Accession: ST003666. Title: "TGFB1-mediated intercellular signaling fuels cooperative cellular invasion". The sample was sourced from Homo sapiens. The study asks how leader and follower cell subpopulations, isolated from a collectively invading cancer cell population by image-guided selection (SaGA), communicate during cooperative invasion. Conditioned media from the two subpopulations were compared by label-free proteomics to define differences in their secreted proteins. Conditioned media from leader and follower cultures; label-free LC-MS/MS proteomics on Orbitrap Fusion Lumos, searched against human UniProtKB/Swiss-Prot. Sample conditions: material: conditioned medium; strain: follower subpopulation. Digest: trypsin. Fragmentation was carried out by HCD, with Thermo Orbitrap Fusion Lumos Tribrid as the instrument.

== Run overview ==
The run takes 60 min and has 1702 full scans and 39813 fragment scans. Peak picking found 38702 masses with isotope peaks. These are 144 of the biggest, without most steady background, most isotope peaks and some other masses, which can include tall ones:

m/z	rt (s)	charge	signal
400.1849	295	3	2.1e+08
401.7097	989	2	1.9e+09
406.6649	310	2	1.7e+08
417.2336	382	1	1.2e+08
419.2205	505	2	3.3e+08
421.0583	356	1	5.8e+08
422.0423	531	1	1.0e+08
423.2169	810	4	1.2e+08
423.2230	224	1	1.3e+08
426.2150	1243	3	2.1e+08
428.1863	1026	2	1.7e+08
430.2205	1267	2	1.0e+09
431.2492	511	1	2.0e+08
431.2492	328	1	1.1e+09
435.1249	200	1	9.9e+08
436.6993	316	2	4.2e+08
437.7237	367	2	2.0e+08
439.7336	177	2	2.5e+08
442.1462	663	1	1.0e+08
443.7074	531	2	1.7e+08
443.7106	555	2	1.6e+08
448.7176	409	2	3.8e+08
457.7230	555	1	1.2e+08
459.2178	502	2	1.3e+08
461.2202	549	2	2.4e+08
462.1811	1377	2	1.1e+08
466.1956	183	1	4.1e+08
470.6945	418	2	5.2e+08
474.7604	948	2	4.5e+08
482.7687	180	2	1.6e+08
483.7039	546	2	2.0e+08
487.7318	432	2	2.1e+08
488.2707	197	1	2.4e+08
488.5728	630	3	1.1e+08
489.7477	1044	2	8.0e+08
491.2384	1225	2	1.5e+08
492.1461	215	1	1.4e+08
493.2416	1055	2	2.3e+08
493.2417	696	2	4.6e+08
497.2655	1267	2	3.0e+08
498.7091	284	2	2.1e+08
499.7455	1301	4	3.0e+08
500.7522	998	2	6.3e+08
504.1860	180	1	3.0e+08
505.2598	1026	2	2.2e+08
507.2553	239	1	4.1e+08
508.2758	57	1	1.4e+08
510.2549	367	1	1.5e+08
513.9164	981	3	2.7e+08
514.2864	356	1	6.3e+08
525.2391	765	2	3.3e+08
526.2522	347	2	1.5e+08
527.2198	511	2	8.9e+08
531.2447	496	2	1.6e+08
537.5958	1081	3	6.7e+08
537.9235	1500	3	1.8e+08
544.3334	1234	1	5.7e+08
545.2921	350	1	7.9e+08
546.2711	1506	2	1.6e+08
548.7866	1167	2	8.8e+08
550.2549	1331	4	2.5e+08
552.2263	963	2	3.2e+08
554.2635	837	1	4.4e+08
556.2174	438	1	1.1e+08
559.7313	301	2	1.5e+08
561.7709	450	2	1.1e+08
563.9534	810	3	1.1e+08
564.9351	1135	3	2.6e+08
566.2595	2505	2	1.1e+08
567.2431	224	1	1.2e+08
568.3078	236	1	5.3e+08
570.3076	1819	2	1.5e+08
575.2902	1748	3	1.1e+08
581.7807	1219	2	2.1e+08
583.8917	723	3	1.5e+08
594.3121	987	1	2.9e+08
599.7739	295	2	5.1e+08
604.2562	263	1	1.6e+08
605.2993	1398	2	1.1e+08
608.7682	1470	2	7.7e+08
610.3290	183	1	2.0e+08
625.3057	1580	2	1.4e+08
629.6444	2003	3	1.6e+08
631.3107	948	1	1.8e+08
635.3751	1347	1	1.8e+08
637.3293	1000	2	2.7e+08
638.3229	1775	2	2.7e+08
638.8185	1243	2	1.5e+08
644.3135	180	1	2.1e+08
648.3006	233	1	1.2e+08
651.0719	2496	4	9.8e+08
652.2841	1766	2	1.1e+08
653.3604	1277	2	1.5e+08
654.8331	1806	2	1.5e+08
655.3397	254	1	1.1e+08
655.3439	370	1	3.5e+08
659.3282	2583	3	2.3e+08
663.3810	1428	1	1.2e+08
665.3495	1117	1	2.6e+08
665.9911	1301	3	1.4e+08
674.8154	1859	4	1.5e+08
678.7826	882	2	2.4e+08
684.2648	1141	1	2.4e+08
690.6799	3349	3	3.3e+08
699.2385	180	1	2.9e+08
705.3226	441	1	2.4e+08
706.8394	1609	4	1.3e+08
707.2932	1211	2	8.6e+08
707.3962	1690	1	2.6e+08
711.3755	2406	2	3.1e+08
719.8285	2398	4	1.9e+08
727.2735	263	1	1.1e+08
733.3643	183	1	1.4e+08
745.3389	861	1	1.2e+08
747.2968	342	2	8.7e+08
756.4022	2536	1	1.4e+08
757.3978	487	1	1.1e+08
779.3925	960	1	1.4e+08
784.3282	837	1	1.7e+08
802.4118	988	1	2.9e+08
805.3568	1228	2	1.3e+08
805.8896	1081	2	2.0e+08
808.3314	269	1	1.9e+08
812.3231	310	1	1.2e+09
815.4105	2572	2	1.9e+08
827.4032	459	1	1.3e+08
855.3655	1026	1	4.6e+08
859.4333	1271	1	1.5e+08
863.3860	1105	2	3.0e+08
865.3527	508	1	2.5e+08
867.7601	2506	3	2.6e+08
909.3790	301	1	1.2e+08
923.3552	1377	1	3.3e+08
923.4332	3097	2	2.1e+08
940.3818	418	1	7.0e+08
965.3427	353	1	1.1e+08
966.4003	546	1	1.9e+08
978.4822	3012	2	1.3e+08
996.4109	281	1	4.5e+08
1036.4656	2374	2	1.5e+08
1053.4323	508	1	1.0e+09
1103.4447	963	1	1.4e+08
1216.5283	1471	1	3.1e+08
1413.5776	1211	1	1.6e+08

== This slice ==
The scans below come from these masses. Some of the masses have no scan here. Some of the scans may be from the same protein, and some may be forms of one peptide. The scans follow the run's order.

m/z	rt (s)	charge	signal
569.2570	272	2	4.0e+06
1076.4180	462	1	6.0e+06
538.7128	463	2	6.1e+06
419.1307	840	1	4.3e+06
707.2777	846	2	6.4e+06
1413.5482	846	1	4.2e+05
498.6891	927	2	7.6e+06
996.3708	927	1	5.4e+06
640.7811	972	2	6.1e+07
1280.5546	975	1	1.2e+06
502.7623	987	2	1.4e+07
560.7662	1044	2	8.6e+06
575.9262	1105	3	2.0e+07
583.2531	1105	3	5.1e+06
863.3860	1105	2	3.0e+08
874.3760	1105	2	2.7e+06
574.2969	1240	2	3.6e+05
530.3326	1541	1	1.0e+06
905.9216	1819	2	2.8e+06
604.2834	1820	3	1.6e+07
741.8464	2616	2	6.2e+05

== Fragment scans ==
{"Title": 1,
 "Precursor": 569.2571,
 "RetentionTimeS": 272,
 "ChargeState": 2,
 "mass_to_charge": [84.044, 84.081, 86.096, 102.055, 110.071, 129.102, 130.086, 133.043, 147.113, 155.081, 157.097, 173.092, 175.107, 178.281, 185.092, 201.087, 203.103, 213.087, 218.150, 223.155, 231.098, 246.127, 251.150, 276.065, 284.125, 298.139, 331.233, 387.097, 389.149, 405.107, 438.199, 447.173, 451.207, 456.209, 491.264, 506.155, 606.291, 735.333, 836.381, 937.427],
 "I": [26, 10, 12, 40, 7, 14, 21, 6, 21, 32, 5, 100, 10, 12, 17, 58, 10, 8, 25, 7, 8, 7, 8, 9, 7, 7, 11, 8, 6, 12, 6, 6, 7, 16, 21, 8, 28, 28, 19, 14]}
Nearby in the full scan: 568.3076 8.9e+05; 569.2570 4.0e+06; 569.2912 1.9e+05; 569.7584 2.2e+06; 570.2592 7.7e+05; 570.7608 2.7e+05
Rank 1: AETTEDC[+57.0215]IAK
Estimated confidence: 99%
Fragment matches: 84.044 is E-H2O immonium; 84.081 is K-NH3 immonium; 86.096 is L/I immonium; 102.055 is E immonium; 129.102 is y1-H2O; 130.086 is y1-NH3; 133.043 is C(cam) immonium; 147.113 is y1; 173.092 is a2; 175.107 is internal TT-CO; 185.092 is internal TT-H2O; 201.087 is b2; 203.103 is internal TT; 213.087 is internal ET-H2O; 218.150 is y2; 231.098 is internal ET; 276.065 is internal DC[+57.0215]; 284.125 is b3-H2O; 331.233 is y3; 387.097 is internal EDC[+57.0215]-H2O; 389.149 is internal DC[+57.0215]I; 405.107 is internal EDC[+57.0215]; 447.173 is internal TTED; 491.264 is y4; 506.155 is internal TEDC[+57.0215]; 606.291 is y5; 735.333 is y6; 836.381 is y7; 937.427 is y8

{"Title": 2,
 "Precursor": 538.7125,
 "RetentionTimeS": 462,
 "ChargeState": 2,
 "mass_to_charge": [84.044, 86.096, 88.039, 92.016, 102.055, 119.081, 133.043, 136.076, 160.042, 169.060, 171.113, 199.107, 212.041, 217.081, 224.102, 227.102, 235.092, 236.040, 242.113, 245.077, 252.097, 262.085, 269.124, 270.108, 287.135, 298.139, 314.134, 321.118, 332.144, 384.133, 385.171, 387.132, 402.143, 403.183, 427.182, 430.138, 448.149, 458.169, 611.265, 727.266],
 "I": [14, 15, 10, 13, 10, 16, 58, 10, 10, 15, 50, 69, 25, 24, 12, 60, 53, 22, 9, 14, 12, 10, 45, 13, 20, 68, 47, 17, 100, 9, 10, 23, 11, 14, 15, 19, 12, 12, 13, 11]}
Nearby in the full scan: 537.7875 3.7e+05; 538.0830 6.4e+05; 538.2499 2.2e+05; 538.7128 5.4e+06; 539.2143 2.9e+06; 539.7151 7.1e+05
Rank 1: EGTC[+57.0215]PEAPTD
Estimated confidence: 90%
Fragment matches: 84.044 is E-H2O immonium; 88.039 is D immonium; 102.055 is a1; 133.043 is C(cam) immonium; 169.060 is b2-H2O; 217.081 is y2-H2O; 235.092 is y2; 270.108 is b3-H2O; 298.139 is internal PEA; 314.134 is y3-H2O; 332.144 is y3; 385.171 is y4-H2O; 387.132 is internal C[+57.0215]PE; 403.183 is y4; 430.138 is b4-H2O; 448.149 is b4; 458.169 is internal C[+57.0215]PEA; 611.265 is y6-H2O; 727.266 is b7-H2O

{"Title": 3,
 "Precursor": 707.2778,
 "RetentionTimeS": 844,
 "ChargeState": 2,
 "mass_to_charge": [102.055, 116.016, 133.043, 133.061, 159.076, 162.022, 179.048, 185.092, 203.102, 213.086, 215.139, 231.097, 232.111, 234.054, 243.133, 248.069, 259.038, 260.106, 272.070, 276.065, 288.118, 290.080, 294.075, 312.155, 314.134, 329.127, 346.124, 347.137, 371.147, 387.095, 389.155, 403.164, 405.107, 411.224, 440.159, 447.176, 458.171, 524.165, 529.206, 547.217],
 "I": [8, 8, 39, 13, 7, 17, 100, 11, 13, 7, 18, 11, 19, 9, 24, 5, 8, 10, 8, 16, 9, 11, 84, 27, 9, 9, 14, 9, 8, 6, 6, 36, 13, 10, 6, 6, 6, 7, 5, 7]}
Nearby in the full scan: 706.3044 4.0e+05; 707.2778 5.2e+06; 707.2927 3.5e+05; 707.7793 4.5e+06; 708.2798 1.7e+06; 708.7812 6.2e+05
Rank 1: IEC[+57.0215]VSAETTEDC[+57.0215]
Estimated confidence: 90%
Fragment matches: 102.055 is E immonium; 133.043 is C(cam) immonium; 159.076 is internal SA; 179.048 is y1; 185.092 is internal TT-H2O; 203.102 is internal TT; 213.086 is internal ET-H2O; 215.139 is a2; 231.097 is internal ET; 232.111 is internal C[+57.0215]V-CO; 243.133 is b2; 260.106 is internal C[+57.0215]V; 272.070 is internal EC[+57.0215]-H2O; 276.065 is y2-H2O; 288.118 is internal SAE; 290.080 is internal EC[+57.0215]; 294.075 is y2; 329.127 is internal C[+57.0215]VS-H2O; 346.124 is internal TED; 347.137 is internal C[+57.0215]VS; 403.164 is b3; 405.107 is y3-H2O; 524.165 is y4

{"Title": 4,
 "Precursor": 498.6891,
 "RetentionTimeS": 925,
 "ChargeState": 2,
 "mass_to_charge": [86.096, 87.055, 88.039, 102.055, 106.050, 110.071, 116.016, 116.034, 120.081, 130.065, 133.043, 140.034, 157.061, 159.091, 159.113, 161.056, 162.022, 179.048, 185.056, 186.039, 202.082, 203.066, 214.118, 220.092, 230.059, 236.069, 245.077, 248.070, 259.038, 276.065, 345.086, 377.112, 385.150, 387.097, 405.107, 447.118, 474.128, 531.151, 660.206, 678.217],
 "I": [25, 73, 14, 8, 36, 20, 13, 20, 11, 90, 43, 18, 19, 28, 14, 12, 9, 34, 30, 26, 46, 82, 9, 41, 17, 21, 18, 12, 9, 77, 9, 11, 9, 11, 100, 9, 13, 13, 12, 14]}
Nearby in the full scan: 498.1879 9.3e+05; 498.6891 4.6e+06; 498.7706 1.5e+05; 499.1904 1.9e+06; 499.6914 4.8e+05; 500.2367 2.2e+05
Rank 1: C[+57.0215]DEWSVNS
Estimated confidence: 99%
Fragment matches: 87.055 is N immonium; 88.039 is y1-H2O; 102.055 is E immonium; 106.050 is y1; 133.043 is a1; 159.091 is W immonium; 202.082 is y2-H2O; 203.066 is y2-NH3; 214.118 is internal VN; 220.092 is y2; 245.077 is internal DE; 248.070 is a2; 276.065 is b2; 377.112 is a3; 387.097 is b3-H2O; 405.107 is b3; 660.206 is b5-H2O; 678.217 is b5

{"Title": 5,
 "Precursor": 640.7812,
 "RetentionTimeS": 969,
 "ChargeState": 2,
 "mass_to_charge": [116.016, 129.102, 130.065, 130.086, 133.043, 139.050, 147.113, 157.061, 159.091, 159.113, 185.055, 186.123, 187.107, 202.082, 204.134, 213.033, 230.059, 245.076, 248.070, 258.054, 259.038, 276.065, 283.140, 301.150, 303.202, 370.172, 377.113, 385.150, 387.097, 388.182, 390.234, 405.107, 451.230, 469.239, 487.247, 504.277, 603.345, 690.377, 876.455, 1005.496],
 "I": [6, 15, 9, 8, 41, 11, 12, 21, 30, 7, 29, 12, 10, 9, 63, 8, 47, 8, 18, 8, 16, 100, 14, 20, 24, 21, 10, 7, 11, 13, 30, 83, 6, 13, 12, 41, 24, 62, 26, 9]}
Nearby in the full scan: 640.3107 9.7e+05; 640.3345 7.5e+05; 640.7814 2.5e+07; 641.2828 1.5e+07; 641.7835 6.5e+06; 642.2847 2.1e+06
Relative to scan 4, the neutral mass is about 284.18 Da heavier. Recurring here: that scan's b2 and b3. Shifted by that mass: that scan's y1 to 390.234 (y4 here), y2 to 504.277 (y5 here).
Rank 1: C[+57.0215]DEWSVNSVGK
Estimated confidence: 99%
Fragment matches: 129.102 is y1-H2O; 130.086 is y1-NH3; 133.043 is a1; 147.113 is y1; 159.091 is W immonium; 186.123 is y2-H2O; 187.107 is y2-NH3; 202.082 is internal NS; 204.134 is y2; 245.076 is internal DE; 248.070 is a2; 258.054 is b2-H2O; 276.065 is b2; 283.140 is internal SVN-H2O; 301.150 is internal SVN; 303.202 is y3; 377.113 is a3; 387.097 is b3-H2O; 388.182 is internal SVNS; 390.234 is y4; 405.107 is b3; 487.247 is y5-NH3; 504.277 is y5; 603.345 is y6; 690.377 is y7; 876.455 is y8; 1005.496 is y9

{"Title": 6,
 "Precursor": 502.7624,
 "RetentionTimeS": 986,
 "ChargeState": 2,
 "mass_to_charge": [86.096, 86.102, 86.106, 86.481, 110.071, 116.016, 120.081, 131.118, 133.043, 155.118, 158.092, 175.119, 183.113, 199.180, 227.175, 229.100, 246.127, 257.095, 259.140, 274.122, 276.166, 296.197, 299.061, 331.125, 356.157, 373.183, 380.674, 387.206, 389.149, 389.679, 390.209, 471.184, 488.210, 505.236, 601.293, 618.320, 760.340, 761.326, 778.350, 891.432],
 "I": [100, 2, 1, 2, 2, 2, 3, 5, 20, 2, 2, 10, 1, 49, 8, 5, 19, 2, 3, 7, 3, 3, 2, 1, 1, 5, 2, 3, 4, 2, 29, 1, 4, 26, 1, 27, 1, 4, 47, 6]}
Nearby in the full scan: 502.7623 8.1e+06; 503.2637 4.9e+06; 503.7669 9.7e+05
Rank 1: LLC[+57.0215]LDNTR
Estimated confidence: 99%
Fragment matches: 86.096 is L/I immonium; 133.043 is C(cam) immonium; 158.092 is y1-NH3; 175.119 is y1; 199.180 is a2; 227.175 is b2; 246.127 is internal LC[+57.0215]-CO; 259.140 is y2-NH3; 274.122 is internal LC[+57.0215]; 276.166 is y2; 331.125 is internal DNT; 373.183 is y3-NH3; 380.674 is y6-H2O++; 387.206 is b3; 389.149 is internal C[+57.0215]LD; 389.679 is y6++; 390.209 is y3; 488.210 is y4-NH3; 505.236 is y4; 601.293 is y5-NH3; 618.320 is y5; 760.340 is y6-H2O; 761.326 is y6-NH3; 778.350 is y6; 891.432 is y7

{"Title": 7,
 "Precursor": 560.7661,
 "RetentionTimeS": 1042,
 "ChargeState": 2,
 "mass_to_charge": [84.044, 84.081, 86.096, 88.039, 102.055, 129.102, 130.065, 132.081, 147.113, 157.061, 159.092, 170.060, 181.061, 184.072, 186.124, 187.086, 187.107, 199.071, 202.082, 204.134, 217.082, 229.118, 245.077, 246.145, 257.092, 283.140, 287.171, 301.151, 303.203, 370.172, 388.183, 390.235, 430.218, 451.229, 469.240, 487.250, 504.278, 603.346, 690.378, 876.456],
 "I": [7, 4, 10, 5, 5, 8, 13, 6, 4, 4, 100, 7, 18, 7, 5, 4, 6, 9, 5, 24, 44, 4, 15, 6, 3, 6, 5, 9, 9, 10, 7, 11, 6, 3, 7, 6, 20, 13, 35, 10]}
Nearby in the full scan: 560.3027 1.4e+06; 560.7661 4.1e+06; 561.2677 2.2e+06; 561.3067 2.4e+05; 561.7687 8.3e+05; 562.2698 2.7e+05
Relative to scan 5, this peptide measures about 160.03 Da lighter. Recurring here: scan 5's y1, y2, y3, y4, y5, y6, y7 and y8. Shifted by that mass: that scan's b3 to 245.077 (b2 here).
Rank 1: DEWSVNSVGK
Estimated confidence: 99%
Fragment matches: 84.044 is E-H2O immonium; 84.081 is K-NH3 immonium; 88.039 is a1; 102.055 is E immonium; 129.102 is y1-H2O; 147.113 is y1; 159.092 is W immonium; 184.072 is internal NS-H2O; 186.124 is y2-H2O; 187.107 is y2-NH3; 202.082 is internal NS; 204.134 is y2; 217.082 is a2; 245.077 is b2; 283.140 is internal SVN-H2O; 301.151 is internal SVN; 303.203 is y3; 388.183 is internal SVNS; 390.235 is y4; 430.218 is y8-NH3++; 487.250 is y5-NH3; 504.278 is y5; 603.346 is y6; 690.378 is y7; 876.456 is y8

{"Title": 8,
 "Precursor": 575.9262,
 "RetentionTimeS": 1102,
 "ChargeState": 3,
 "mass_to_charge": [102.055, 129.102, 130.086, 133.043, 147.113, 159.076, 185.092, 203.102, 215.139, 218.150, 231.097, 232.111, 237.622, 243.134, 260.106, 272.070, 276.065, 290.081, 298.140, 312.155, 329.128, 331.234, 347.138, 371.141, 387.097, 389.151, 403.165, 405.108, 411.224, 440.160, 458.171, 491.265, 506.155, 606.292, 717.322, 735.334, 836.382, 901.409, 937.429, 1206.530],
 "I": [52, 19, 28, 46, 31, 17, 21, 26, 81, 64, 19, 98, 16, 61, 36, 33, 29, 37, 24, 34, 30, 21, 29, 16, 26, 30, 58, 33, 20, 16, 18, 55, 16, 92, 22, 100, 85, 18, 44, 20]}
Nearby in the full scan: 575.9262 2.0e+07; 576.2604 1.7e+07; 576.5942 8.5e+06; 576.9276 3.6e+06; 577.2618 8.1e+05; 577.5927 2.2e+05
Against scan 3, the neutral mass is about 312.22 Da heavier. The peaks in common include that scan's b2 and b3. Moved by the same mass: scan 3's y1 to 491.265 (y4 here), y2 to 606.292 (y5 here), y4 to 836.382 (y7 here).
Rank 1: IEC[+57.0215]VSAETTEDC[+57.0215]IAK
Estimated confidence: 99%
Fragment matches: 102.055 is E immonium; 129.102 is y1-H2O; 130.086 is y1-NH3; 133.043 is C(cam) immonium; 147.113 is y1; 159.076 is internal SA; 185.092 is internal TT-H2O; 203.102 is internal TT; 215.139 is a2; 218.150 is y2; 231.097 is internal ET; 232.111 is internal C[+57.0215]V-CO; 237.622 is y4-NH3++; 243.134 is b2; 260.106 is internal C[+57.0215]V; 272.070 is internal EC[+57.0215]-H2O; 276.065 is internal DC[+57.0215]; 290.081 is internal EC[+57.0215]; 329.128 is internal C[+57.0215]VS-H2O; 331.234 is y3; 347.138 is internal C[+57.0215]VS; 371.141 is internal EC[+57.0215]V-H2O; 387.097 is internal EDC[+57.0215]-H2O; 389.151 is internal EC[+57.0215]V; 403.165 is b3; 405.108 is internal EDC[+57.0215]; 491.265 is y4; 506.155 is internal TEDC[+57.0215]; 606.292 is y5; 717.322 is y6-H2O; 735.334 is y6; 836.382 is y7; 937.429 is y8; 1206.530 is y11-H2O

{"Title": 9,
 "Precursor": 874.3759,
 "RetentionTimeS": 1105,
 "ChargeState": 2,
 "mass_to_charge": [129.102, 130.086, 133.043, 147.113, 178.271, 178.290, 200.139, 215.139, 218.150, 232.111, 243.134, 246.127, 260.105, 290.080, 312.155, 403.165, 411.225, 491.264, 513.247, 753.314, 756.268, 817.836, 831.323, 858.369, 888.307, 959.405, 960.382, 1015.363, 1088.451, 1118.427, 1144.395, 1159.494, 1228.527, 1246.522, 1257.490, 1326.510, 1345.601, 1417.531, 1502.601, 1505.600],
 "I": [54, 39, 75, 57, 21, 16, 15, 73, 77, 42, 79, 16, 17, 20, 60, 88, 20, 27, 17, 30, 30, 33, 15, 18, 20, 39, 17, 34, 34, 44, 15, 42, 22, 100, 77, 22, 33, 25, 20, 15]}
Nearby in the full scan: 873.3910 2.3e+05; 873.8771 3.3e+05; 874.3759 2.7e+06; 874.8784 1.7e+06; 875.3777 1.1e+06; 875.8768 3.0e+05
Compared with scan 8, the neutral mass is about 21.98 Da heavier. Shared peaks include that scan's b2, b3, y1, y2 and y4. Moved by the same mass: that scan's y7 to 858.369, y8 to 959.405.
Rank 1: IEC[+57.0215]VSAETTEDC[+57.0215]IAK plus a sodium ion in place of a proton (+21.982 Da), site not determined
Estimated confidence: 90%
Fragment matches: 129.102 is y1-H2O; 130.086 is y1-NH3; 133.043 is C(cam) immonium; 147.113 is y1; 200.139 is y2-H2O; 215.139 is a2; 218.150 is y2; 232.111 is internal C[+57.0215]V-CO; 243.134 is b2; 260.105 is internal C[+57.0215]V; 290.080 is internal EC[+57.0215]; 403.165 is b3; 491.264 is y4; 753.314 is y13++; 817.836 is y14++; 858.369 is y7; 959.405 is y8; 1088.451 is y9; 1159.494 is y10; 1246.522 is y11; 1257.490 is b11; 1345.601 is y12; 1417.531 is b12

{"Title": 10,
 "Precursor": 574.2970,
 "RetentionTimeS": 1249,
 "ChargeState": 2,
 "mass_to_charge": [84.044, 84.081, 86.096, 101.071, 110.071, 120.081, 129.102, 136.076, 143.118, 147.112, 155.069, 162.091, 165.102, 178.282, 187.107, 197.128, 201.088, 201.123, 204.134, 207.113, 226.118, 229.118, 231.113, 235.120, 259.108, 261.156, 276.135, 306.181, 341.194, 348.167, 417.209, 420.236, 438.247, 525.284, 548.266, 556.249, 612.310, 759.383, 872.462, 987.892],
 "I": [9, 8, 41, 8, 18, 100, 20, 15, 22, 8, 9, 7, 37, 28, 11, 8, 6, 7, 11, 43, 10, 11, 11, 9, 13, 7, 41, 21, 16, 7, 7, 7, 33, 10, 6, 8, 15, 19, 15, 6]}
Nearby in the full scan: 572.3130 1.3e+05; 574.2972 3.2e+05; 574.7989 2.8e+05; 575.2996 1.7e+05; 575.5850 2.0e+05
Rank 1: FQLFSSPHGK
Estimated confidence: 99%
Fragment matches: 84.044 is Q-NH3 immonium; 84.081 is K-NH3 immonium; 86.096 is L/I immonium; 101.071 is Q immonium; 110.071 is H immonium; 120.081 is F immonium; 129.102 is y1-H2O; 147.112 is y1; 187.107 is y2-NH3; 204.134 is y2; 235.120 is internal PH; 259.108 is b2-NH3; 276.135 is b2; 341.194 is y3; 420.236 is y4-H2O; 438.247 is y4; 525.284 is y5; 612.310 is y6; 759.383 is y7; 872.462 is y8

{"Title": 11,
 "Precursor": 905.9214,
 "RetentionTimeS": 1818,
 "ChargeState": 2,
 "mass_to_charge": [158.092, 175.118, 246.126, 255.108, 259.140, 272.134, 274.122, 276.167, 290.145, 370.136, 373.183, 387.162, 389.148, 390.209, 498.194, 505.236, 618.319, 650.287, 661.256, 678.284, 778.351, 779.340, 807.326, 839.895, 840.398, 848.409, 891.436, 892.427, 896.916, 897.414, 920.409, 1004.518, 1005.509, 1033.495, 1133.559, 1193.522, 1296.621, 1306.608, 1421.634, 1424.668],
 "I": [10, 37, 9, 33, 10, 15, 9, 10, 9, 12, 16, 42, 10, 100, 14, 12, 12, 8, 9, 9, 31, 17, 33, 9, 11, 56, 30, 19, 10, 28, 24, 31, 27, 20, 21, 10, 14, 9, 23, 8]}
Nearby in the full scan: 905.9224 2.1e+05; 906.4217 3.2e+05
Compared with scan 6, the neutral mass is about 806.32 Da heavier. Recurring here: that scan's y1, y2, y3, y4, y5, y6 and y7. Moved by the same mass: scan 6's b2 to 1033.495 (b8 here), b3 to 1193.522 (b9 here).
Rank 1: DRDQYELLC[+57.0215]LDNTR
Estimated confidence: 99%
Fragment matches: 158.092 is y1-NH3; 175.118 is y1; 246.126 is internal LC[+57.0215]-CO; 255.108 is b2-NH3; 259.140 is y2-NH3; 272.134 is b2; 274.122 is internal LC[+57.0215]; 276.167 is y2; 370.136 is b3-NH3; 373.183 is y3-NH3; 387.162 is b3; 389.148 is internal C[+57.0215]LD; 390.209 is y3; 498.194 is b4-NH3; 505.236 is y4; 618.319 is y5; 650.287 is a5; 661.256 is b5-NH3; 678.284 is b5; 778.351 is y6; 807.326 is b6; 839.895 is y13-NH3++; 840.398 is y13-NH3++ iso1; 848.409 is y13++; 891.436 is y7; 896.916 is parent-H2O++; 897.414 is parent-NH3++; 920.409 is b7; 1004.518 is y8; 1033.495 is b8; 1133.559 is y9; 1193.522 is b9; 1296.621 is y10; 1306.608 is b10; 1421.634 is b11

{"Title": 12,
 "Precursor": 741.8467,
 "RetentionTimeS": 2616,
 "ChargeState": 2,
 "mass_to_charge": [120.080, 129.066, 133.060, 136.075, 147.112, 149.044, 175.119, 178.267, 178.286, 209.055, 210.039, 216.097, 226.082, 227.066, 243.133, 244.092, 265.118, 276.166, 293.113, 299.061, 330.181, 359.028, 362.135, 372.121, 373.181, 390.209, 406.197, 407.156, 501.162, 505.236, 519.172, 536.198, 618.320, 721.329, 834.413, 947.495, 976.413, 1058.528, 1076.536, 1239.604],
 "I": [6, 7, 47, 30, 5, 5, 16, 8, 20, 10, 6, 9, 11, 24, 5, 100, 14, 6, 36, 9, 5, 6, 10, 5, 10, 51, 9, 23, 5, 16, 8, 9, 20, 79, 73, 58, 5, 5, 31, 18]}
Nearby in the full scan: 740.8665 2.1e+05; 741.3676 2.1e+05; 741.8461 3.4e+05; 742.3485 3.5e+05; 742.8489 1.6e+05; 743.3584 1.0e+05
Relative to scan 11, the neutral mass is about 328.15 Da lighter. The peaks in common include scan 11's y1, y2, y3, y4 and y5.
Rank 1: DQYELLCLDNTR
Estimated confidence: 99%
Fragment matches: 136.075 is Y immonium; 175.119 is y1; 216.097 is a2; 226.082 is b2-H2O; 227.066 is b2-NH3; 243.133 is internal EL; 244.092 is b2; 265.118 is internal YE-CO; 276.166 is y2; 293.113 is internal YE; 373.181 is y3-NH3; 390.209 is y3; 406.197 is internal YEL; 407.156 is b3; 505.236 is y4; 519.172 is b4-NH3; 536.198 is b4; 618.320 is y5; 721.329 is y6; 834.413 is y7; 947.495 is y8; 1058.528 is y9-H2O; 1076.536 is y9; 1239.604 is y10

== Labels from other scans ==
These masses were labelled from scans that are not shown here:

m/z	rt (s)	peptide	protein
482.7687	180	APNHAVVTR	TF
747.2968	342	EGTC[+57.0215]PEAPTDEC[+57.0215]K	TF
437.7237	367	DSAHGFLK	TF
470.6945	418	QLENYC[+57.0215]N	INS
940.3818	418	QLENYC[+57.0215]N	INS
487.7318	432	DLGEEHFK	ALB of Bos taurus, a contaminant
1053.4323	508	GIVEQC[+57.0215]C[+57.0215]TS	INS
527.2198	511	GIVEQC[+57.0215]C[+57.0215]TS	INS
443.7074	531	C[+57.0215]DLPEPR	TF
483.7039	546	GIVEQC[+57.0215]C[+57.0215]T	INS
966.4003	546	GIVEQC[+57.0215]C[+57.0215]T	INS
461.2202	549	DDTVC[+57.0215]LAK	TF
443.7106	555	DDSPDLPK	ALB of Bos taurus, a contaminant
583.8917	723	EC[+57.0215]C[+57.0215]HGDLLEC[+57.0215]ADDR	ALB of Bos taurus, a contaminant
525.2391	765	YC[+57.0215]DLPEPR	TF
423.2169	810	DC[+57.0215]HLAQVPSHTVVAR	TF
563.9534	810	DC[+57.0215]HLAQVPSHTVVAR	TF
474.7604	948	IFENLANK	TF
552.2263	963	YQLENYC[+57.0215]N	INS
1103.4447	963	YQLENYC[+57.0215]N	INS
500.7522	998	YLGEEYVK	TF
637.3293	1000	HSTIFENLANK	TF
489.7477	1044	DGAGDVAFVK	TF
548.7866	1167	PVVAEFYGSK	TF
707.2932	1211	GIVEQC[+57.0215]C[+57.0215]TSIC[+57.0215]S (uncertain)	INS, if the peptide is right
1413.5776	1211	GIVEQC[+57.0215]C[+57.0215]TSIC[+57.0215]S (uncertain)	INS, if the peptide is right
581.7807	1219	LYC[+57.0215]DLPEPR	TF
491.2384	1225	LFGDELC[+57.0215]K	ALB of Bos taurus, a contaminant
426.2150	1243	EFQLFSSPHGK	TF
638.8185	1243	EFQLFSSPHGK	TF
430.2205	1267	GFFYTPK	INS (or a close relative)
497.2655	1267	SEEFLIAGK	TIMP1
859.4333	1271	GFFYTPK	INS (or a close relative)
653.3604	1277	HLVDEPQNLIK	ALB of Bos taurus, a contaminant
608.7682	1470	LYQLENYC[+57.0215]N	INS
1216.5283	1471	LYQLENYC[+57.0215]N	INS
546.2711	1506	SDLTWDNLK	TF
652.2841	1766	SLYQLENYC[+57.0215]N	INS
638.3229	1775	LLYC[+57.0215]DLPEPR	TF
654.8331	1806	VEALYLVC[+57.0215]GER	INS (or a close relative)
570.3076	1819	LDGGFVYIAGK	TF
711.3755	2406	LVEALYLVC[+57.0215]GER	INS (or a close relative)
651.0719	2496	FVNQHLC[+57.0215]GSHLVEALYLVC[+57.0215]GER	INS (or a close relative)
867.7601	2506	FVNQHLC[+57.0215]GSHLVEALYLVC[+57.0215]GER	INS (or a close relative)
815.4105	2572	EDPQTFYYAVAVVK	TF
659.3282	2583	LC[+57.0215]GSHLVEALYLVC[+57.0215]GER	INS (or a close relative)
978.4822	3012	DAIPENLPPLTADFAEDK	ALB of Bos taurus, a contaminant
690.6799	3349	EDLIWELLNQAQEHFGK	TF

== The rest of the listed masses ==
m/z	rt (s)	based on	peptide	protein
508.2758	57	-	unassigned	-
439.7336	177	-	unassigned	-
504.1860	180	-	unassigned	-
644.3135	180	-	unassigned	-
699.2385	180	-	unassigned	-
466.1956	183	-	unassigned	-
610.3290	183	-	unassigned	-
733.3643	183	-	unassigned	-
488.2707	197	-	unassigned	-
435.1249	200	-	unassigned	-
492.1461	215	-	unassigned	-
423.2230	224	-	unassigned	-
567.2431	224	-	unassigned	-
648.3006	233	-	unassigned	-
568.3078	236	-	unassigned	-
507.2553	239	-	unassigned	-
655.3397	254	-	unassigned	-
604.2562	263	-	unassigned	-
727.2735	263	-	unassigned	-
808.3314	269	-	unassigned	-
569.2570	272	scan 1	AETTEDC[+57.0215]IAK	TF
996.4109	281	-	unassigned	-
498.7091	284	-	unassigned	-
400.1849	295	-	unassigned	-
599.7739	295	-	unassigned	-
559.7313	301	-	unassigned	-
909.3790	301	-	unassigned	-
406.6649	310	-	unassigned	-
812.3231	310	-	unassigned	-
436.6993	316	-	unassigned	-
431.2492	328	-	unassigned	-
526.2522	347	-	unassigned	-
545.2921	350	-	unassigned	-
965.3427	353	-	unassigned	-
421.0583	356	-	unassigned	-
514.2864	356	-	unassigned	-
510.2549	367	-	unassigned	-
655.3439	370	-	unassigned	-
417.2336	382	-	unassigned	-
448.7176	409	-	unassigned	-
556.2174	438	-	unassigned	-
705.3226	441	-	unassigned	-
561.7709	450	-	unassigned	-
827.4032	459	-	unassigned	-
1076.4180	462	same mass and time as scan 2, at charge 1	EGTC[+57.0215]PEAPTD	TF
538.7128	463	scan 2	EGTC[+57.0215]PEAPTD	TF
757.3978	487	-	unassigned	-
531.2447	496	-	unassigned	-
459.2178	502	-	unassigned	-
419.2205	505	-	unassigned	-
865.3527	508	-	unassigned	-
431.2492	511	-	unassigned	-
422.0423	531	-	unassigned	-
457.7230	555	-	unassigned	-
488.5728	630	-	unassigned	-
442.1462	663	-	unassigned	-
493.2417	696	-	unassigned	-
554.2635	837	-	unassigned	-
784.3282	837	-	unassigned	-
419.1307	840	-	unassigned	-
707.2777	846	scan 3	IEC[+57.0215]VSAETTEDC[+57.0215]	TF
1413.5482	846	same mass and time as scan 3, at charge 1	IEC[+57.0215]VSAETTEDC[+57.0215]	TF
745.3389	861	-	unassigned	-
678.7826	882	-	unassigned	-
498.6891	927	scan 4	C[+57.0215]DEWSVNS	TF
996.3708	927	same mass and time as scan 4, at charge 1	C[+57.0215]DEWSVNS	TF
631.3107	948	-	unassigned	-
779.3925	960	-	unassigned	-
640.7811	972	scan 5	C[+57.0215]DEWSVNSVGK	TF
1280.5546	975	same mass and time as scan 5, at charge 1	C[+57.0215]DEWSVNSVGK	TF
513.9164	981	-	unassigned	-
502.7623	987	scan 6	LLC[+57.0215]LDNTR	TF
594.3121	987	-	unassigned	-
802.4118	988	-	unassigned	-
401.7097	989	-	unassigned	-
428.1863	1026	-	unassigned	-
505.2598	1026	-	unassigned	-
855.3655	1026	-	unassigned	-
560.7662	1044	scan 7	DEWSVNSVGK	TF
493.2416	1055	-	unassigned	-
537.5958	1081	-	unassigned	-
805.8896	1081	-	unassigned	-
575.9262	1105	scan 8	IEC[+57.0215]VSAETTEDC[+57.0215]IAK	TF
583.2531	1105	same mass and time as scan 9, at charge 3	IEC[+57.0215]VSAETTEDC[+57.0215]IAK plus a sodium ion in place of a proton (+21.982 Da), site not determined	TF
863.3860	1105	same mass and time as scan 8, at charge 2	IEC[+57.0215]VSAETTEDC[+57.0215]IAK	TF
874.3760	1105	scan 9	IEC[+57.0215]VSAETTEDC[+57.0215]IAK, carrying a sodium ion in place of a proton (+21.982 Da) at an undetermined site	TF
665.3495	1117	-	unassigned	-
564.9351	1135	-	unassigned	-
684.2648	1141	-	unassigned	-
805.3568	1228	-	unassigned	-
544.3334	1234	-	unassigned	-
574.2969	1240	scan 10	FQLFSSPHGK	TF
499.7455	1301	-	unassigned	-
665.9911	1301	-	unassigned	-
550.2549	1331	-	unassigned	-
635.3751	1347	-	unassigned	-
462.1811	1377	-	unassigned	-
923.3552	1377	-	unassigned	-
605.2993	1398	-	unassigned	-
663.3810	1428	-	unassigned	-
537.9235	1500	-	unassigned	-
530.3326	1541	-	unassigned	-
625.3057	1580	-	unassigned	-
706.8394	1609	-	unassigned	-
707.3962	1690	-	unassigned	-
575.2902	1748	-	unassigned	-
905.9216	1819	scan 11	DRDQYELLC[+57.0215]LDNTR	TF
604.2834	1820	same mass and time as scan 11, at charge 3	DRDQYELLC[+57.0215]LDNTR	TF
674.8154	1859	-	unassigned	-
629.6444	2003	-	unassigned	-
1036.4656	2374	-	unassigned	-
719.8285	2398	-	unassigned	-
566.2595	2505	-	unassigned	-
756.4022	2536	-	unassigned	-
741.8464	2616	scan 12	DQYELLCLDNTR	TF
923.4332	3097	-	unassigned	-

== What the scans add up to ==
- Scans 1, 2, 3, 4, 5, 6, 7, 8, 9, 10, 11 and 12: 11 peptides of Serotransferrin (TF, P02787). These scans cover residues 238-251, 301-310, 347-356 and 374-399 of its 698 residues.